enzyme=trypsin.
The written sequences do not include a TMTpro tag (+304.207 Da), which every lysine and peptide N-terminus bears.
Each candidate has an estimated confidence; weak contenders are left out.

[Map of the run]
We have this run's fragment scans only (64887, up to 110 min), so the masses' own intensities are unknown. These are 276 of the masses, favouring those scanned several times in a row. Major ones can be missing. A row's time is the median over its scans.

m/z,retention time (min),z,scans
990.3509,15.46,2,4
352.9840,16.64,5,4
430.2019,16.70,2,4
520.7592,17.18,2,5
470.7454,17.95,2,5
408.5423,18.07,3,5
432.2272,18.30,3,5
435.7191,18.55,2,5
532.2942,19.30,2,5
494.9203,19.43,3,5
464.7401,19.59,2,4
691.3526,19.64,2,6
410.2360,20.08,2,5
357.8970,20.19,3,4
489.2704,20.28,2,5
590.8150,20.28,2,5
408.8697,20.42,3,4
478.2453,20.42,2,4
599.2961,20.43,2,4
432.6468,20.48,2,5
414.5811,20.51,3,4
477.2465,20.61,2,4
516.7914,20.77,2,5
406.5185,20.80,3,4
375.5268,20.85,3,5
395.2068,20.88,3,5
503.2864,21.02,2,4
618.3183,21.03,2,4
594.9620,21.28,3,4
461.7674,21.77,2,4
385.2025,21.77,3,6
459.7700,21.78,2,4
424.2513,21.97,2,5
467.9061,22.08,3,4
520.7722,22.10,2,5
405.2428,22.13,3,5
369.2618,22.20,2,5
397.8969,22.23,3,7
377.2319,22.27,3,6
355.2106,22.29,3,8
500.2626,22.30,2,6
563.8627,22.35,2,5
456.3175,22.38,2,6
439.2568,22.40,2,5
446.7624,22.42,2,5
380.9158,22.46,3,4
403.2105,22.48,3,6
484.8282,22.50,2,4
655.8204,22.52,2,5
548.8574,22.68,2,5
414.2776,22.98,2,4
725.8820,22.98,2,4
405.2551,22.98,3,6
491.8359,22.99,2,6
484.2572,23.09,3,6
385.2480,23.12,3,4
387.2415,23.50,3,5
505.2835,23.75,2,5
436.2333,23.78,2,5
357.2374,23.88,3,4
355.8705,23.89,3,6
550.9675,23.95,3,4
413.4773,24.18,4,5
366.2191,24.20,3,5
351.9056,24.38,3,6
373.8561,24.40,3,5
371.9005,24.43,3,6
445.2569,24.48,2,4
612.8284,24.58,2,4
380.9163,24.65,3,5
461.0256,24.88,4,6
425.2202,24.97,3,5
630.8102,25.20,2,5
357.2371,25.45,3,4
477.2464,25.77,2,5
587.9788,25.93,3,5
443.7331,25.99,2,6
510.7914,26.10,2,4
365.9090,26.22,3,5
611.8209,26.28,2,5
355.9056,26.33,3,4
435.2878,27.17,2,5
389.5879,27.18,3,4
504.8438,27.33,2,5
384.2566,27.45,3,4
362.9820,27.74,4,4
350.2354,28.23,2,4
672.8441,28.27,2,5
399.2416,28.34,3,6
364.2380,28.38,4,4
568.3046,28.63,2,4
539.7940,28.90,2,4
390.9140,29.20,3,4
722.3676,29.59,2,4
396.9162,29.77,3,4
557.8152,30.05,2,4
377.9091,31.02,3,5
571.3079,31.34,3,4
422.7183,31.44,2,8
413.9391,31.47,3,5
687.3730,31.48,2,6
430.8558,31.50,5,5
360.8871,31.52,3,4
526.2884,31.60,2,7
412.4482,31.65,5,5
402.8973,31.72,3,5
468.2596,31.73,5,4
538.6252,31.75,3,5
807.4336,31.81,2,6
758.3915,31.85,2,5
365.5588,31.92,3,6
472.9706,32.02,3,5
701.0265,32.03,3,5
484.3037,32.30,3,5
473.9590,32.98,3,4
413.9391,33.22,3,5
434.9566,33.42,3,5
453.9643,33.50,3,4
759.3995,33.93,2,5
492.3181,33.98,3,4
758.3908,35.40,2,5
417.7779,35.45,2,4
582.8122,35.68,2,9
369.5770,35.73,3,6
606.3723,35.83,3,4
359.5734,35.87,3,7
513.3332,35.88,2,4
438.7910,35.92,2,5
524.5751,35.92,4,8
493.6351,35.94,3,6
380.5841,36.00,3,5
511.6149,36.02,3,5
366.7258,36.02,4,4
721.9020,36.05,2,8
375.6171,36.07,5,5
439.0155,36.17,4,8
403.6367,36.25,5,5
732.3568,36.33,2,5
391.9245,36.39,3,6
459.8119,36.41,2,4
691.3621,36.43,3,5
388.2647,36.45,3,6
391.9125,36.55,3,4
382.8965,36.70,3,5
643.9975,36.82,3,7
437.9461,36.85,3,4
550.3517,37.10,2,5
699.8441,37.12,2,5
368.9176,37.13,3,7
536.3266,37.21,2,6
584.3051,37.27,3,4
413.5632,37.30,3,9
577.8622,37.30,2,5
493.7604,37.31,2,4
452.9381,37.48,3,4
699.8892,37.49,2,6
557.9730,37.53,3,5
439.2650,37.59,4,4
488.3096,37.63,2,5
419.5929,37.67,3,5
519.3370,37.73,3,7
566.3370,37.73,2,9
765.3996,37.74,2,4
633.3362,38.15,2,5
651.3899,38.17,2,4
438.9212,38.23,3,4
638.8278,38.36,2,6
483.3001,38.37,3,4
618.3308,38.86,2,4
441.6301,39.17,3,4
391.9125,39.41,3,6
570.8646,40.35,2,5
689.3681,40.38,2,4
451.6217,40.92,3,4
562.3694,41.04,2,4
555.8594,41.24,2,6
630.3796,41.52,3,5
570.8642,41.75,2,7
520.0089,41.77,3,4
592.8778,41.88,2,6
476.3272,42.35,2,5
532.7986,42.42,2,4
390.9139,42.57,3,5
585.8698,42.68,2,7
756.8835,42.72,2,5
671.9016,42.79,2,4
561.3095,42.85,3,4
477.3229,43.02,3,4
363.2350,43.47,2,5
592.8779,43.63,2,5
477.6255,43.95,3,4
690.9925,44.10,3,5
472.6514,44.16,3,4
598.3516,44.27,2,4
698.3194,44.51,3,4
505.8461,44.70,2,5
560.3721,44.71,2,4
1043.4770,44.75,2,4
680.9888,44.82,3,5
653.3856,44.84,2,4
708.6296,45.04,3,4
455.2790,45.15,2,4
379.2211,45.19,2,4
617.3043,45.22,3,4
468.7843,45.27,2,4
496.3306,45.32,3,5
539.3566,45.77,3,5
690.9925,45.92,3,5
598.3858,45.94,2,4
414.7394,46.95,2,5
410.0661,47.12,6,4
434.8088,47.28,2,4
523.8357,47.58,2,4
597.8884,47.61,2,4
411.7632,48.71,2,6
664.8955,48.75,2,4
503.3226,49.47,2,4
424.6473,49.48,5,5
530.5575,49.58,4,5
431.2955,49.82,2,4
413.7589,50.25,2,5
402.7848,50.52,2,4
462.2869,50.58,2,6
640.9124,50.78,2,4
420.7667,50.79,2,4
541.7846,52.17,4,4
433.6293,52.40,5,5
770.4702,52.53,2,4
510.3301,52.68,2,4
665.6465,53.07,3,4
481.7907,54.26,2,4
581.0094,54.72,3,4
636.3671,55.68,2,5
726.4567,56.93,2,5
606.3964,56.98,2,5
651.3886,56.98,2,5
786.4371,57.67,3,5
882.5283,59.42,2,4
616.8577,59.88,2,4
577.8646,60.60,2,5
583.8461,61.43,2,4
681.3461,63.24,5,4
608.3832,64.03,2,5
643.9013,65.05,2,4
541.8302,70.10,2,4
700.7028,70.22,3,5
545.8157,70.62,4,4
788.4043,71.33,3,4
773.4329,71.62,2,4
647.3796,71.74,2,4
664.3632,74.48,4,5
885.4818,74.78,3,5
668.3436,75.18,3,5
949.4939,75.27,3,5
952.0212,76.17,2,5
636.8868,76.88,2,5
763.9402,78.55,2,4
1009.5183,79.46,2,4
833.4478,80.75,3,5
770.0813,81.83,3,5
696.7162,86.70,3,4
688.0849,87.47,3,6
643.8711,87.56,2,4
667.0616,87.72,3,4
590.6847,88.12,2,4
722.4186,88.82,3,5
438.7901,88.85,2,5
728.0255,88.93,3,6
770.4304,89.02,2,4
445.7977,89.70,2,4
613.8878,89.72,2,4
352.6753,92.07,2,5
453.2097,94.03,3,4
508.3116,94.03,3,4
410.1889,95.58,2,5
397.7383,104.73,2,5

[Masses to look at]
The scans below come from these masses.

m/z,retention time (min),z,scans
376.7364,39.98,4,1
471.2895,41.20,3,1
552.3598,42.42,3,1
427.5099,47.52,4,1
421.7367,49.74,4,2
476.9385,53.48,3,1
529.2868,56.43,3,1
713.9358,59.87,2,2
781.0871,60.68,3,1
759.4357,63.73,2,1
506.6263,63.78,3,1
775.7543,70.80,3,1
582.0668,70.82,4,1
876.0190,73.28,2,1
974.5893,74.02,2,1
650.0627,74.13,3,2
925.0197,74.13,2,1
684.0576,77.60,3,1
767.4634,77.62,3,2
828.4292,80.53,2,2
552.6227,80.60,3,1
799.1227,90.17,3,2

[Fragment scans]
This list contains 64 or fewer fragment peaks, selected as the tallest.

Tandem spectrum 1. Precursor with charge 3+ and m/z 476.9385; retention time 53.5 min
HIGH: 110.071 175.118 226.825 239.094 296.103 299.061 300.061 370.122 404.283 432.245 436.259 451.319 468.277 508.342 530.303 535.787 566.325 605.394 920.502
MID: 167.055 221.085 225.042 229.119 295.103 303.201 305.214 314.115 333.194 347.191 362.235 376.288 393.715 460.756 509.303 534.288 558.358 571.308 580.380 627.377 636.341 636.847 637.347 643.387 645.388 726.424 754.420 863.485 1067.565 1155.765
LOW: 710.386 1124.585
Explained peaks:
ion	m/z
y1 +R	175.12
y5	530.30
y6 +L	643.39
y7 +T(-h2o)	726.42
y8 +H	863.49
y8(2+)	432.25
y9 +G	920.50
y9(2+)	460.76
y10 +F	1067.57
y10(2+)	534.29
b1 +G	362.24
b2 +F	509.30
b3 +G	566.33
b5(2+) +HT(-h2o)	393.72
b8(2+) +LGN	535.79
b9(2+) +A	571.31
b9-17	1124.59
H immonium	110.07
intact tag	305.21
Best hit: GFGHT(-h2o)LGNALR
Probability: 90%

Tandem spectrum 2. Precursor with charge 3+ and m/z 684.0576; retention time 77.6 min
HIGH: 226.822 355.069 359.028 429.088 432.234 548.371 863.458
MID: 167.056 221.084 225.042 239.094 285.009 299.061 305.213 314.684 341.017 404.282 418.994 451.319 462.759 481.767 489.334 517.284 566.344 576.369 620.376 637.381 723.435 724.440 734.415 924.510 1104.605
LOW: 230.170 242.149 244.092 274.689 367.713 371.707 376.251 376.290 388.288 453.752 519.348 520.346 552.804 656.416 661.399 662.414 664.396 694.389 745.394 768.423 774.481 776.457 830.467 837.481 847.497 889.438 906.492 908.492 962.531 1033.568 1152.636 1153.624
Explained peaks:
ion	m/z
y1 +K	451.32
y2 +P	548.37
y2(2+)	274.69
y3 +N	662.41
y4 +N	776.46
y5 +A	847.50
b1 +A	376.25
b2 +L	489.33
b3 +M	620.38
b4 +N	734.42
b5 +E	863.46
b6 +V	962.53
b7 +A	1033.57
b8 +A	1104.61
y5-17	830.47
int. VAA	242.15
intact tag	305.21
Best hit: ALMNEVAAVANNPK
Probability: 99%
Likely also present: TLGFNSLDQMADK (3+), giving b2 519.35, y2 566.34, b3 576.37, y3 637.38, b4 723.44, y4 768.42, b5 837.48, b6 924.51

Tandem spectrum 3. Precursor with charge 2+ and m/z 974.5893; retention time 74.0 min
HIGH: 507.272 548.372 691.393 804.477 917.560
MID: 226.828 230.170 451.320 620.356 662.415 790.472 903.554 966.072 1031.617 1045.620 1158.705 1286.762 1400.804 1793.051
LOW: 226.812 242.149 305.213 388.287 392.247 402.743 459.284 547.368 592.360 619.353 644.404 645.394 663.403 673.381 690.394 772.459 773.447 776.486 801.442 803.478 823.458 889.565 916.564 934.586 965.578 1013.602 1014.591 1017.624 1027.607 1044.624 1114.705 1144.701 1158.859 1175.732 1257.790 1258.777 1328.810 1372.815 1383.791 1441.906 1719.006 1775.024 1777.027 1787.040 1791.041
Explained peaks:
ion	m/z
y1 +K	451.32
y2 +P	548.37
y3 +N	662.42
y4 +Q	790.47
y5 +I	903.55
y6 +Q	1031.62
y7 +I	1144.70
y8 +L	1257.79
y9 +A	1328.81
y10 +I	1441.91
b1 +S	392.25
b2 +D	507.27
b3 +I	620.36
b4 +A	691.39
b5 +L	804.48
b6 +I	917.56
b7 +Q	1045.62
b8 +I	1158.71
b9 +Q	1286.76
b10 +N	1400.80
y3-18	644.40
y3-17	645.39
y4-18	772.46
y4-17	773.45
y6-17	1014.59
b4-18	673.38
b7-18	1027.61
b10-17	1383.79
a3	592.36
a4	663.40
a5	776.49
a6	889.57
a7	1017.62
a10	1372.82
precursor-18(2+)	965.58
precursor-17(2+)	966.07
int. IQ	242.15
intact tag	305.21
Best hit: SDIALIQIQNPK
Probability: 99%

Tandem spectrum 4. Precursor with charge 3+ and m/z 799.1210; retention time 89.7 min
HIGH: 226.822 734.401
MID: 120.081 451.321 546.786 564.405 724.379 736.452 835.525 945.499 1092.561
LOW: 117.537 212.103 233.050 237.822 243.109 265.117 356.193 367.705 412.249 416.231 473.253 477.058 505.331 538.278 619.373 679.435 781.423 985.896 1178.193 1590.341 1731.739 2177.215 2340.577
Explained peaks:
ion	m/z
y1 +K	451.32
y2 +I	564.41
y3 +D	679.44
y4 +G	736.45
y5 +V	835.53
b2 +TV	505.33
b3 +N	619.37
b4 +D	734.40
b6 +PN	945.50
b7 +F	1092.56
int. PN	212.10
int. NQ	243.11
int. LNQ	356.19
F immonium	120.08
Best hit: TVNDPNFLNQLVGDIK
Probability: 99%

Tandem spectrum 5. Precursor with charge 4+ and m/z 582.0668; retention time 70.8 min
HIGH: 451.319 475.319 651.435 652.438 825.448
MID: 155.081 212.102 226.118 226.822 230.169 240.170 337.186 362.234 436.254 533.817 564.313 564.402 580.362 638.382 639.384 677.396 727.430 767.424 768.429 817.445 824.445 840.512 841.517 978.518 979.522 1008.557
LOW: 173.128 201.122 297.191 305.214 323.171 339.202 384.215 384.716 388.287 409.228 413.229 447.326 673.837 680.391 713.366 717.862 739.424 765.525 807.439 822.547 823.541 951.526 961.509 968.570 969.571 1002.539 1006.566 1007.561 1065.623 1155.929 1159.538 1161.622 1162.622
Explained peaks:
ion	m/z
y1 +K	451.32
y3 +DN	680.39
y4 +H	817.45
y4(2+)	409.23
y10(2+)	717.86
b1 +M	436.25
b2 +Q	564.31
b3 +I	677.40
y9-17(2+)	673.84
intact tag	305.21
Best hit: MQILTAQGDFVHDNK
Probability: 99%
Likely also present: GIYEGPGISIK (3+), giving b2 475.32, y2 564.40, b3 638.38, y3 651.44, b4 767.42, b5 824.45, b7 978.52

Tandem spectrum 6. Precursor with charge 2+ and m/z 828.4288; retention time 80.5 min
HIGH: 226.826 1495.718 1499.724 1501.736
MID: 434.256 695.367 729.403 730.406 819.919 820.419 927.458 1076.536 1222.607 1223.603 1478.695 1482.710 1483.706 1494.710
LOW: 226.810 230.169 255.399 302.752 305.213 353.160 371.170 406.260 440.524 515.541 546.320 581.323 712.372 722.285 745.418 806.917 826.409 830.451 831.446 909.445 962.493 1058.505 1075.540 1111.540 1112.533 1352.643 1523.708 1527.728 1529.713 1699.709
Explained peaks:
ion	m/z
y6	729.40
y7 +T	830.45
y9 +NM	1075.54
y10 +F	1222.61
b1 +E	434.26
b2 +F	581.32
b3 +N	695.37
b4 +M	826.41
b5 +T	927.46
b7 +PS	1111.54
y6-17	712.37
y9-17	1058.51
b5-18	909.45
a1	406.26
precursor-17(2+)	819.92
int. PSW-18	353.16
int. PSW	371.17
intact tag	305.21
precursor-17(2+)+i	820.42
Best hit: EFNMTPSWLAR
Probability: 99%

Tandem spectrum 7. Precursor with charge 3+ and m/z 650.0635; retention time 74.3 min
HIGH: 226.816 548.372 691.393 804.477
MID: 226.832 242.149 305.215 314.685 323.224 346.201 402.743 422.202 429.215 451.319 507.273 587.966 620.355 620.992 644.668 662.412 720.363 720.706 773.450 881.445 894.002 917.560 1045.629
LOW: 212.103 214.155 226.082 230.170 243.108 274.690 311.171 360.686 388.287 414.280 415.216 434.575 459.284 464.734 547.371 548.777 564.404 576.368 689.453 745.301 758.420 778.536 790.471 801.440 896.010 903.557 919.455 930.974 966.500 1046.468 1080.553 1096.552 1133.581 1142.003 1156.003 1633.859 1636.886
Same neutral mass as scan 3, in a different charge state and at about the same time. Shared peaks include that scan's b5, b6, b7, y1, y2, y3, y4 and y5.
Explained peaks:
ion	m/z
y1 +K	451.32
y2 +P	548.37
y2(2+)	274.69
y3 +N	662.41
y4 +Q	790.47
y5 +I	903.56
b2 +SD	507.27
b3 +I	620.36
b4 +A	691.39
b5 +L	804.48
b6 +I	917.56
b7 +Q	1045.63
y4-17	773.45
int. NP	212.10
int. IQ-28	214.16
int. IQ	242.15
int. QN	243.11
intact tag	305.22
Best hit: SDIALIQIQNPK
Probability: 99%

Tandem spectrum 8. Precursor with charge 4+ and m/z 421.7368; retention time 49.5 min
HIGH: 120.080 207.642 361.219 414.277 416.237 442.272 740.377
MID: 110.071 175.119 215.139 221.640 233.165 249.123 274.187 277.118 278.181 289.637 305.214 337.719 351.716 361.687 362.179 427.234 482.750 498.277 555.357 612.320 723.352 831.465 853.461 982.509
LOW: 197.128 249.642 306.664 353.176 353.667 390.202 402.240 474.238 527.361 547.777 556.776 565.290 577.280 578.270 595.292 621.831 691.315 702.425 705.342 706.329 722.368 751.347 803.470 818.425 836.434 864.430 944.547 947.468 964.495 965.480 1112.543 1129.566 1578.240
Explained peaks:
ion	m/z
y1 +R	175.12
y2 +V	274.19
y3 +S	361.22
y4 +H	498.28
y4(2+)	249.64
y5 +N	612.32
y5(2+)	306.66
y6 +Q	740.38
y7 +I	853.46
y7(2+)	427.23
y8 +E	982.51
y9 +F	1129.57
y9(2+)	565.29
y10(2+) +L	621.83
b1 +H	442.27
b1(2+)	221.64
b2 +L	555.36
b2(2+)	278.18
b3 +F	702.43
b3(2+)	351.72
b4 +E	831.47
b4(2+)	416.24
b5 +I	944.55
y5-17	595.29
y6-18	722.37
y6-17	723.35
y6-18(2+)	361.69
y6-17(2+)	362.18
y7-17	836.43
y8-18	964.50
y8-17	965.48
y8-18(2+)	482.75
y9-17	1112.54
y9-17(2+)	556.78
a1	414.28
a2	527.36
a4	803.47
int. FE-28	249.12
int. FE	277.12
int. LFE	390.20
H immonium	110.07
F immonium	120.08
intact tag	305.21
Best hit: HLFEIQNHSVR
Probability: 99%

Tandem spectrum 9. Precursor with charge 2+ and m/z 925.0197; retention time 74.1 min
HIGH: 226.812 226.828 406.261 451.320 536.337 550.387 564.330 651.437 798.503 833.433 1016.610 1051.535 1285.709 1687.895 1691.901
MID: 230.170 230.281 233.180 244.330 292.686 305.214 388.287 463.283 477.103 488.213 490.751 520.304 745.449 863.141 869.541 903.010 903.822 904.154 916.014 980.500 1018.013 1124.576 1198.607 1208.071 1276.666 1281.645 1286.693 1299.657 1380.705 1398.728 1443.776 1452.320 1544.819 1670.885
Explained peaks:
ion	m/z
y1 +K	451.32
y2 +V	550.39
y3 +T	651.44
y4 +F	798.50
y5 +A	869.54
y6 +F	1016.61
y9 +PGD	1285.71
y11 +GT	1443.78
b1 +T	406.26
b2 +G	463.28
b3 +T	564.33
b6 +PGD	833.43
b7 +F	980.50
b8 +A	1051.54
b9 +F	1198.61
b10 +T	1299.66
b11 +V	1398.73
b10-18	1281.65
b11-18	1380.71
a3	536.34
precursor-18(2+)	916.01
int. PGDFA	488.21
intact tag	305.21
Best hit: TGTPGDFAFTVK
Probability: 99%

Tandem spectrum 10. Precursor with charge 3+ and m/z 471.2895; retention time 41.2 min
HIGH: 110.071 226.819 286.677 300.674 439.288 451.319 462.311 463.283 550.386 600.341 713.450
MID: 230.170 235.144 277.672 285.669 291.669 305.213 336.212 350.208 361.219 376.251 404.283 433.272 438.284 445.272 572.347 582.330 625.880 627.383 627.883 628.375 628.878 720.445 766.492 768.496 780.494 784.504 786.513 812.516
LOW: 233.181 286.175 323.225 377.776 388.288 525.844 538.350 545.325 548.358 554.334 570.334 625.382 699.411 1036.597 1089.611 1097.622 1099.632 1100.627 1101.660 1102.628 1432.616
Explained peaks:
ion	m/z
y1 +K	451.32
y2 +V	550.39
y3 +Y	713.45
y4 +V	812.52
b1 +A	376.25
b2 +S	463.28
b3 +H	600.34
b3(2+)	300.67
b4 +V	699.41
b4(2+)	350.21
b2-18	445.27
b3-18	582.33
b3-18(2+)	291.67
a3	572.35
H immonium	110.07
intact tag	305.21
Best hit: ASHVYVK
Probability: 99%

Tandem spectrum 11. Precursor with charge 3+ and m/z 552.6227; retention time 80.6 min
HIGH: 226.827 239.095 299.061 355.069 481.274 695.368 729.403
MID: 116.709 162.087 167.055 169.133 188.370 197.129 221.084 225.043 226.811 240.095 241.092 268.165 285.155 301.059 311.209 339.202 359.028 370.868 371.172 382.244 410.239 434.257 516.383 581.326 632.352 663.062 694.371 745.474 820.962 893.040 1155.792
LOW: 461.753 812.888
The same neutral mass as scan 6, in a different charge state and at about the same time. The peaks in common include that scan's b1, b2, b3 and y6.
Explained peaks:
ion	m/z
y5	632.35
y6 +P	729.40
b1 +E	434.26
b2 +F	581.33
b3 +N	695.37
int. PSW	371.17
Best hit: EFNMTPSWLAR
Probability: 98%

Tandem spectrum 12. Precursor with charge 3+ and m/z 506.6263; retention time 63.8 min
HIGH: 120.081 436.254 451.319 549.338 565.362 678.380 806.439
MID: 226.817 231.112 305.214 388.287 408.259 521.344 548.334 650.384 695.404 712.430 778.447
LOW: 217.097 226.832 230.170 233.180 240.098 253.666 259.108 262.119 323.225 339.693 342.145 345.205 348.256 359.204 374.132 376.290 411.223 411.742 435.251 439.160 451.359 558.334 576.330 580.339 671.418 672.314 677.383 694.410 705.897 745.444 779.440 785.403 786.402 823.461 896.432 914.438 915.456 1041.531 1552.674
Explained peaks:
ion	m/z
y1 +K	451.32
y2 +N	565.36
y3 +F	712.43
b1 +M	436.25
b2 +L	549.34
b3 +E	678.38
b4 +Q	806.44
y2-17	548.33
y3-17	695.40
y4-17	823.46
a1	408.26
a2	521.34
a3	650.38
a4	778.45
int. FN	262.12
F immonium	120.08
intact tag	305.21
Best hit: MLEQFNK
Probability: 60%
Could also be: MIEQFNK, 35%
These differ only by I and L, which have the same mass.

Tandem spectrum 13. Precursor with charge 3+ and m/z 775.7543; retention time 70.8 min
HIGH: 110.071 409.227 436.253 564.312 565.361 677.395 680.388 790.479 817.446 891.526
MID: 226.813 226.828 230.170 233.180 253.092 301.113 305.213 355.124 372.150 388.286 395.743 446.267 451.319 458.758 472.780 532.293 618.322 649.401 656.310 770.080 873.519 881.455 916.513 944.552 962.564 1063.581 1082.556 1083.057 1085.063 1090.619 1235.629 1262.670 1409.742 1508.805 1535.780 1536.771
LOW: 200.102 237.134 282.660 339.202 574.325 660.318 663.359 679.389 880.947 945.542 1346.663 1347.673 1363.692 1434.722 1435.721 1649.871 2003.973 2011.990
The same neutral mass as scan 5, at another charge and at about the same time. Recurring here: that scan's b1, b2, b3, y1, y3, y4 and y4(2+).
Explained peaks:
ion	m/z
y1 +K	451.32
y2 +N	565.36
y3 +D	680.39
y4 +H	817.45
y4(2+)	409.23
y5 +V	916.51
y5(2+)	458.76
y6 +F	1063.58
y6(2+)	532.29
y8 +GD	1235.63
y8(2+)	618.32
y9 +Q	1363.69
y10 +A	1434.72
y11 +T	1535.78
b1 +M	436.25
b2 +Q	564.31
b3 +I	677.40
b4 +L	790.48
b5 +T	891.53
b6 +A	962.56
b7 +Q	1090.62
b9 +GD	1262.67
b10 +F	1409.74
b11 +V	1508.81
b13(2+) +HD	880.95
y3-17	663.36
y9-17	1346.66
b5-18	873.52
b6-18	944.55
b6-17	945.54
a3	649.40
precursor-17(3+)	770.08
int. AQ	200.10
int. VH	237.13
int. HD	253.09
int. QGD	301.11
int. AQGD	372.15
H immonium	110.07
intact tag	305.21
b13(2+)+i	881.46
y9-17+i	1347.67
y10+i	1435.72
y11+i	1536.77
Best hit: MQILTAQGDFVHDNK
Probability: 99%

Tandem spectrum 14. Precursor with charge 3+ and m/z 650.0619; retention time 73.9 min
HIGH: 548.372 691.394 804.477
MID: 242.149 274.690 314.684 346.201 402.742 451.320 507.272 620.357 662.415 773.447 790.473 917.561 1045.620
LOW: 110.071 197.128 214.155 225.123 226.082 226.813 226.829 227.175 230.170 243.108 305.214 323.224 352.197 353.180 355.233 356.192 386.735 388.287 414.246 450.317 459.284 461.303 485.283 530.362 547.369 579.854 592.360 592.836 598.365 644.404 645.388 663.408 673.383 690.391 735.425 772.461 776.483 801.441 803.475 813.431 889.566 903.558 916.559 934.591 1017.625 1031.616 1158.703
Same neutral mass as scan 3, in a different charge state and at about the same time. Recurring here: that scan's b7, b8, y1, y2, y3, y4, y5 and y6.
Explained peaks:
ion	m/z
y1 +K	451.32
y2 +P	548.37
y2(2+)	274.69
y3 +N	662.42
y4 +Q	790.47
y5 +I	903.56
y6 +Q	1031.62
b2 +SD	507.27
b3 +I	620.36
b4 +A	691.39
b5 +L	804.48
b6 +I	917.56
b7 +Q	1045.62
b8 +I	1158.70
y2-18	530.36
y3-18	644.40
y3-17	645.39
y4-18	772.46
y4-17	773.45
b4-18	673.38
a3	592.36
a5	776.48
a6	889.57
a7	1017.63
int. IQ-28	214.16
int. LI	227.18
int. IQ	242.15
int. QN	243.11
int. LIQ	355.23
int. IQN	356.19
intact tag	305.21
Best hit: SDIALIQIQNPK
Probability: 99%

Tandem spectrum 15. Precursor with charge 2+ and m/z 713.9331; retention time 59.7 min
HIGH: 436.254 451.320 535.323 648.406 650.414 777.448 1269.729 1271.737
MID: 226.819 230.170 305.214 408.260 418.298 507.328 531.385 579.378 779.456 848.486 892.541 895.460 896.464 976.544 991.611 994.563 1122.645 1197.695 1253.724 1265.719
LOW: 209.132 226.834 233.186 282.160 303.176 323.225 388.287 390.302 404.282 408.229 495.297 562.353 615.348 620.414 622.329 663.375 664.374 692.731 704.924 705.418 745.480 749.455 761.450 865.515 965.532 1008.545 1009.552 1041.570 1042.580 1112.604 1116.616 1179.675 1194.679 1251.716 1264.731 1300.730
Explained peaks:
ion	m/z
y1 +K	451.32
y2 +Q	579.38
y3 +A	650.41
y4 +E	779.46
y5 +L	892.54
y6 +V	991.61
b1 +M	436.25
b2 +V	535.32
b3 +L	648.41
b4 +E	777.45
b5 +A	848.49
b6 +Q	976.54
y2-17	562.35
y4-18	761.45
a1	408.26
a2	507.33
a3	620.41
a4	749.46
precursor-18(2+)	704.92
precursor-17(2+)	705.42
intact tag	305.21
Best hit: MVLEAQK
Probability: 99%

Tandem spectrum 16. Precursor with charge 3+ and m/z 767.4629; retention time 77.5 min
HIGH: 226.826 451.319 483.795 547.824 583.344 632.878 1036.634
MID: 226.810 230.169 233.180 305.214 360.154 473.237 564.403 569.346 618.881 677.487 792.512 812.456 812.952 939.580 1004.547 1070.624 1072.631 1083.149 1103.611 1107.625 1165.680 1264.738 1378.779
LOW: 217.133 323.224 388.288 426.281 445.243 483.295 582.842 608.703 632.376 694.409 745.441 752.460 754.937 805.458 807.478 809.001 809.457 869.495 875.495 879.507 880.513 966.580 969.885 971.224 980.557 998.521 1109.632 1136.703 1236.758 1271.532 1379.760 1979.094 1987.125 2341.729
Explained peaks:
ion	m/z
y1 +K	451.32
y2 +I	564.40
y3 +L	677.49
y4 +D	792.51
y5 +F	939.58
y6 +P	1036.63
b2(2+) +NK	426.28
b3 +D	966.58
b3(2+)	483.80
b4(2+) +Q	547.82
b5 +A	1165.68
b5(2+)	583.34
b6 +V	1264.74
b6(2+)	632.88
b8(2+) +PF	754.94
b9(2+) +D	812.46
a6	1236.76
int. PFD	360.15
int. PFDL	473.24
intact tag	305.21
Best hit: NKDQAVPFDLIK
Probability: 99%

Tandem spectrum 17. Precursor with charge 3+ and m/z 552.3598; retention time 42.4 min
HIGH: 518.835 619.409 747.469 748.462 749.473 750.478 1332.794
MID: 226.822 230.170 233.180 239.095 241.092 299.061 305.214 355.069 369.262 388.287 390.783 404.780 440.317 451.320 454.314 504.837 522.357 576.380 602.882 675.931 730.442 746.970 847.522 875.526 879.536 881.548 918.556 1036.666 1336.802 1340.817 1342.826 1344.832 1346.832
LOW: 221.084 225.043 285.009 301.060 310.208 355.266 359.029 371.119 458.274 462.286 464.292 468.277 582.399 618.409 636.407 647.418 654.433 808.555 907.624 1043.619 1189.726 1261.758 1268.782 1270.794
Explained peaks:
ion	m/z
y1 +K	451.32
y2 +A	522.36
y3 +P	619.41
y3(2+)	310.21
y5 +VE	847.52
y6 +A	918.56
b1(2+) +K	369.26
b2 +A	808.56
b2(2+)	404.78
b3 +V	907.62
b3(2+)	454.31
b4 +E	1036.67
b4(2+)	518.84
b6(2+) +PA	602.88
y4-18	730.44
intact tag	305.21
Best hit: KAVEPAK
Probability: 99%

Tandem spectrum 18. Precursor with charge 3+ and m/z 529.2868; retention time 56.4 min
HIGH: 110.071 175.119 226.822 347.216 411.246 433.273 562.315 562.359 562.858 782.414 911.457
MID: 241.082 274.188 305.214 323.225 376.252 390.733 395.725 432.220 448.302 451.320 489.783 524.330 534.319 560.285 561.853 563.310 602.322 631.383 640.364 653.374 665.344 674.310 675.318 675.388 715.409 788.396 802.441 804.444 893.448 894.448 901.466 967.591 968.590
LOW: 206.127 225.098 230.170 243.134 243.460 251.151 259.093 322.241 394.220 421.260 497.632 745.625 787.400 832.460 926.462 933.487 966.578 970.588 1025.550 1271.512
Explained peaks:
ion	m/z
y1 +R	175.12
y2 +V	274.19
y3 +H	411.25
y3(2+)	206.13
y4 +L	524.33
y5 +E	653.37
y6 +E	782.41
y7 +E	911.46
b1 +Q	433.27
b2 +E	562.32
b4 +LE	804.44
b5 +E	933.49
y3-17	394.22
y7-18	893.45
a2	534.32
int. EE-18	241.08
int. EL	243.13
int. LH	251.15
int. EE	259.09
H immonium	110.07
intact tag	305.21
Best hit: QELEEELHVR
Probability: 99%

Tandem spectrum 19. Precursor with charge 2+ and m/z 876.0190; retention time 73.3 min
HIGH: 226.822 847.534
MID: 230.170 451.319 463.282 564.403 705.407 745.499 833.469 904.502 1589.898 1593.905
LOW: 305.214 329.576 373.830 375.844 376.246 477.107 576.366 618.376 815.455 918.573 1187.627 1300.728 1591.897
Explained peaks:
ion	m/z
y1 +K	451.32
y2 +I	564.40
y4 +PW	847.53
y5 +A	918.57
b2 +GT	463.28
b3 +L	576.37
b4 +E	705.41
b5 +Q	833.47
b6 +A	904.50
b8 +PW	1187.63
b9 +I	1300.73
b5-18	815.46
intact tag	305.21
Best hit: GTLEQAPWIK
Probability: 99%

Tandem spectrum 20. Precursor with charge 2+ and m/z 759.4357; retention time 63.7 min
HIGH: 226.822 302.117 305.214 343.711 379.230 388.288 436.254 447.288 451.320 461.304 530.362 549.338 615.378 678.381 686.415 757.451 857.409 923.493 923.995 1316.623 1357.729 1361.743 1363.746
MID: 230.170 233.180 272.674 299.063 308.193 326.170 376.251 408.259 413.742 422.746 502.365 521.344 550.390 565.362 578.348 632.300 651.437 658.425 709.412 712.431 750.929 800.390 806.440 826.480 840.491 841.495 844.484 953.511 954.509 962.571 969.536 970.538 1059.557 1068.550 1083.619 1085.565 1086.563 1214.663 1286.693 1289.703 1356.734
Explained peaks:
ion	m/z
y1 +K	451.32
y2 +N	565.36
y3 +F	712.43
y4 +Q	840.49
y5 +E	969.54
b1 +M	436.25
b2 +L	549.34
b3 +E	678.38
b4 +Q	806.44
b5 +F	953.51
a1	408.26
a2	521.34
precursor-17(2+)	750.93
intact tag	305.21
Best hit: MLEQFNK
Probability: 60%
Could also be: MIEQFNK, 35%
These differ only by I and L, which have the same mass.
Likely also present: AAPAAASMTIPKPAYQGPAGAAEER (4+), giving b2 447.29, b4 615.38, y6 632.30, b5 686.42, b6 757.45, y8 800.39, b7 844.48, y9 857.41, y13 1316.62

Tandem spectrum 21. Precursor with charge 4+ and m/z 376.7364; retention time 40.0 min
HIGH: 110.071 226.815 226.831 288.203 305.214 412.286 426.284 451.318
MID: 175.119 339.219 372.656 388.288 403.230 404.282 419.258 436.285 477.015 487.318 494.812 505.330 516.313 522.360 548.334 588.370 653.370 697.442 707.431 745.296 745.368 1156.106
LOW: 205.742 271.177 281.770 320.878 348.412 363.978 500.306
Explained peaks:
ion	m/z
y1 +R	175.12
y2 +L	288.20
y3 +D	403.23
y4 +I	516.31
y5 +H	653.37
b1 +N	419.26
b2(2+) +K	426.28
b3(2+) +H	494.81
y2-17	271.18
H immonium	110.07
intact tag	305.21
Best hit: NKHIDLR
Probability: 99%

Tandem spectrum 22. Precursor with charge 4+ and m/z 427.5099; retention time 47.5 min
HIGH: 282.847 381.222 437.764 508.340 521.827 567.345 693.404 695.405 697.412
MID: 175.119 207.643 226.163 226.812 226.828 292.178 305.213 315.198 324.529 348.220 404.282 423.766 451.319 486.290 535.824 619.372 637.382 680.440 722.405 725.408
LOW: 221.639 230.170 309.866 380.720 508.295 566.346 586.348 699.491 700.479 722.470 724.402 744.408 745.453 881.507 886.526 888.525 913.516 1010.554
Explained peaks:
ion	m/z
y1 +K	451.32
y1(2+)	226.16
y2 +G	508.34
y3 +E	637.38
b1(2+) +H	221.64
b3(2+) +YR	381.22
b4(2+) +I	437.76
b4(3+)	292.18
b5(2+) +P	486.29
b5(3+)	324.53
b6(2+) +V	535.82
y3-18	619.37
b3-17	744.41
intact tag	305.21
Best hit: HYRIPVEGK
Probability: 99%

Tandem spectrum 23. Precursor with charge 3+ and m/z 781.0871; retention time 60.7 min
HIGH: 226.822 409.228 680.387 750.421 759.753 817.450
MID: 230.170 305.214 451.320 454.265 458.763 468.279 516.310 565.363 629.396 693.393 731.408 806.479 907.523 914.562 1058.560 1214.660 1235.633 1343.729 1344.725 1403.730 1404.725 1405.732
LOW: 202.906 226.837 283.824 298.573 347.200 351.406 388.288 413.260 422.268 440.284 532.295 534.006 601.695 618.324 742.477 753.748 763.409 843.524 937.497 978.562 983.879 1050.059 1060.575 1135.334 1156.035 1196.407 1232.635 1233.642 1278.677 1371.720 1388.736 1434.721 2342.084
Relative to scan 13, this peptide measures about 16.00 Da heavier. Shared peaks include that scan's y3, y4, y4(2+), y5(2+), y6(2+), y8, y8(2+) and y10. Moved by the same mass: that scan's b3 to 693.39, b4 to 806.48, b5 to 907.52, b6 to 978.56, b9 to 1278.68.
Explained peaks:
ion	m/z
y1 +K	451.32
y2 +N	565.36
y3 +D	680.39
y4 +H	817.45
y4(2+)	409.23
y5(2+) +V	458.76
y6(2+) +F	532.30
y8 +GD	1235.63
y8(2+)	618.32
y10 +AQ	1434.72
b3 +M(ox)QI	693.39
b4 +L	806.48
b5 +T	907.52
b6 +A	978.56
b9 +QGD	1278.68
b2-64	516.31
b3-64	629.40
b4-64	742.48
b5-64	843.52
b6-64	914.56
precursor-64(3+)	759.75
intact tag	305.21
Best hit: M(ox)QILTAQGDFVHDNK
Probability: 99%

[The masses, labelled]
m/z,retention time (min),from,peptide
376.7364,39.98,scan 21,NKHIDLR
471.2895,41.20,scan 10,ASHVYVK
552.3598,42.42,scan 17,KAVEPAK
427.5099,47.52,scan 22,HYRIPVEGK
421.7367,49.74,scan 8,HLFEIQNHSVR
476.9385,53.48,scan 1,GFGHT(-h2o)LGNALR
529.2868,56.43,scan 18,QELEEELHVR
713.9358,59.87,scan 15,MVLEAQK
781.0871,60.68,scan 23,M(ox)QILTAQGDFVHDNK
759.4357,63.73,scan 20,MLEQFNK (I or L uncertain)
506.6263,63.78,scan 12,MLEQFNK (I or L uncertain)
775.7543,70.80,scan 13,MQILTAQGDFVHDNK
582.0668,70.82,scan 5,MQILTAQGDFVHDNK
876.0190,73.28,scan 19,GTLEQAPWIK
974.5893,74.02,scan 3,SDIALIQIQNPK
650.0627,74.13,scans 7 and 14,SDIALIQIQNPK
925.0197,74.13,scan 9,TGTPGDFAFTVK
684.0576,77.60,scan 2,ALMNEVAAVANNPK
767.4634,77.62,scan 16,NKDQAVPFDLIK
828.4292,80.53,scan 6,EFNMTPSWLAR
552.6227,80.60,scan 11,EFNMTPSWLAR
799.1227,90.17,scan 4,TVNDPNFLNQLVGDIK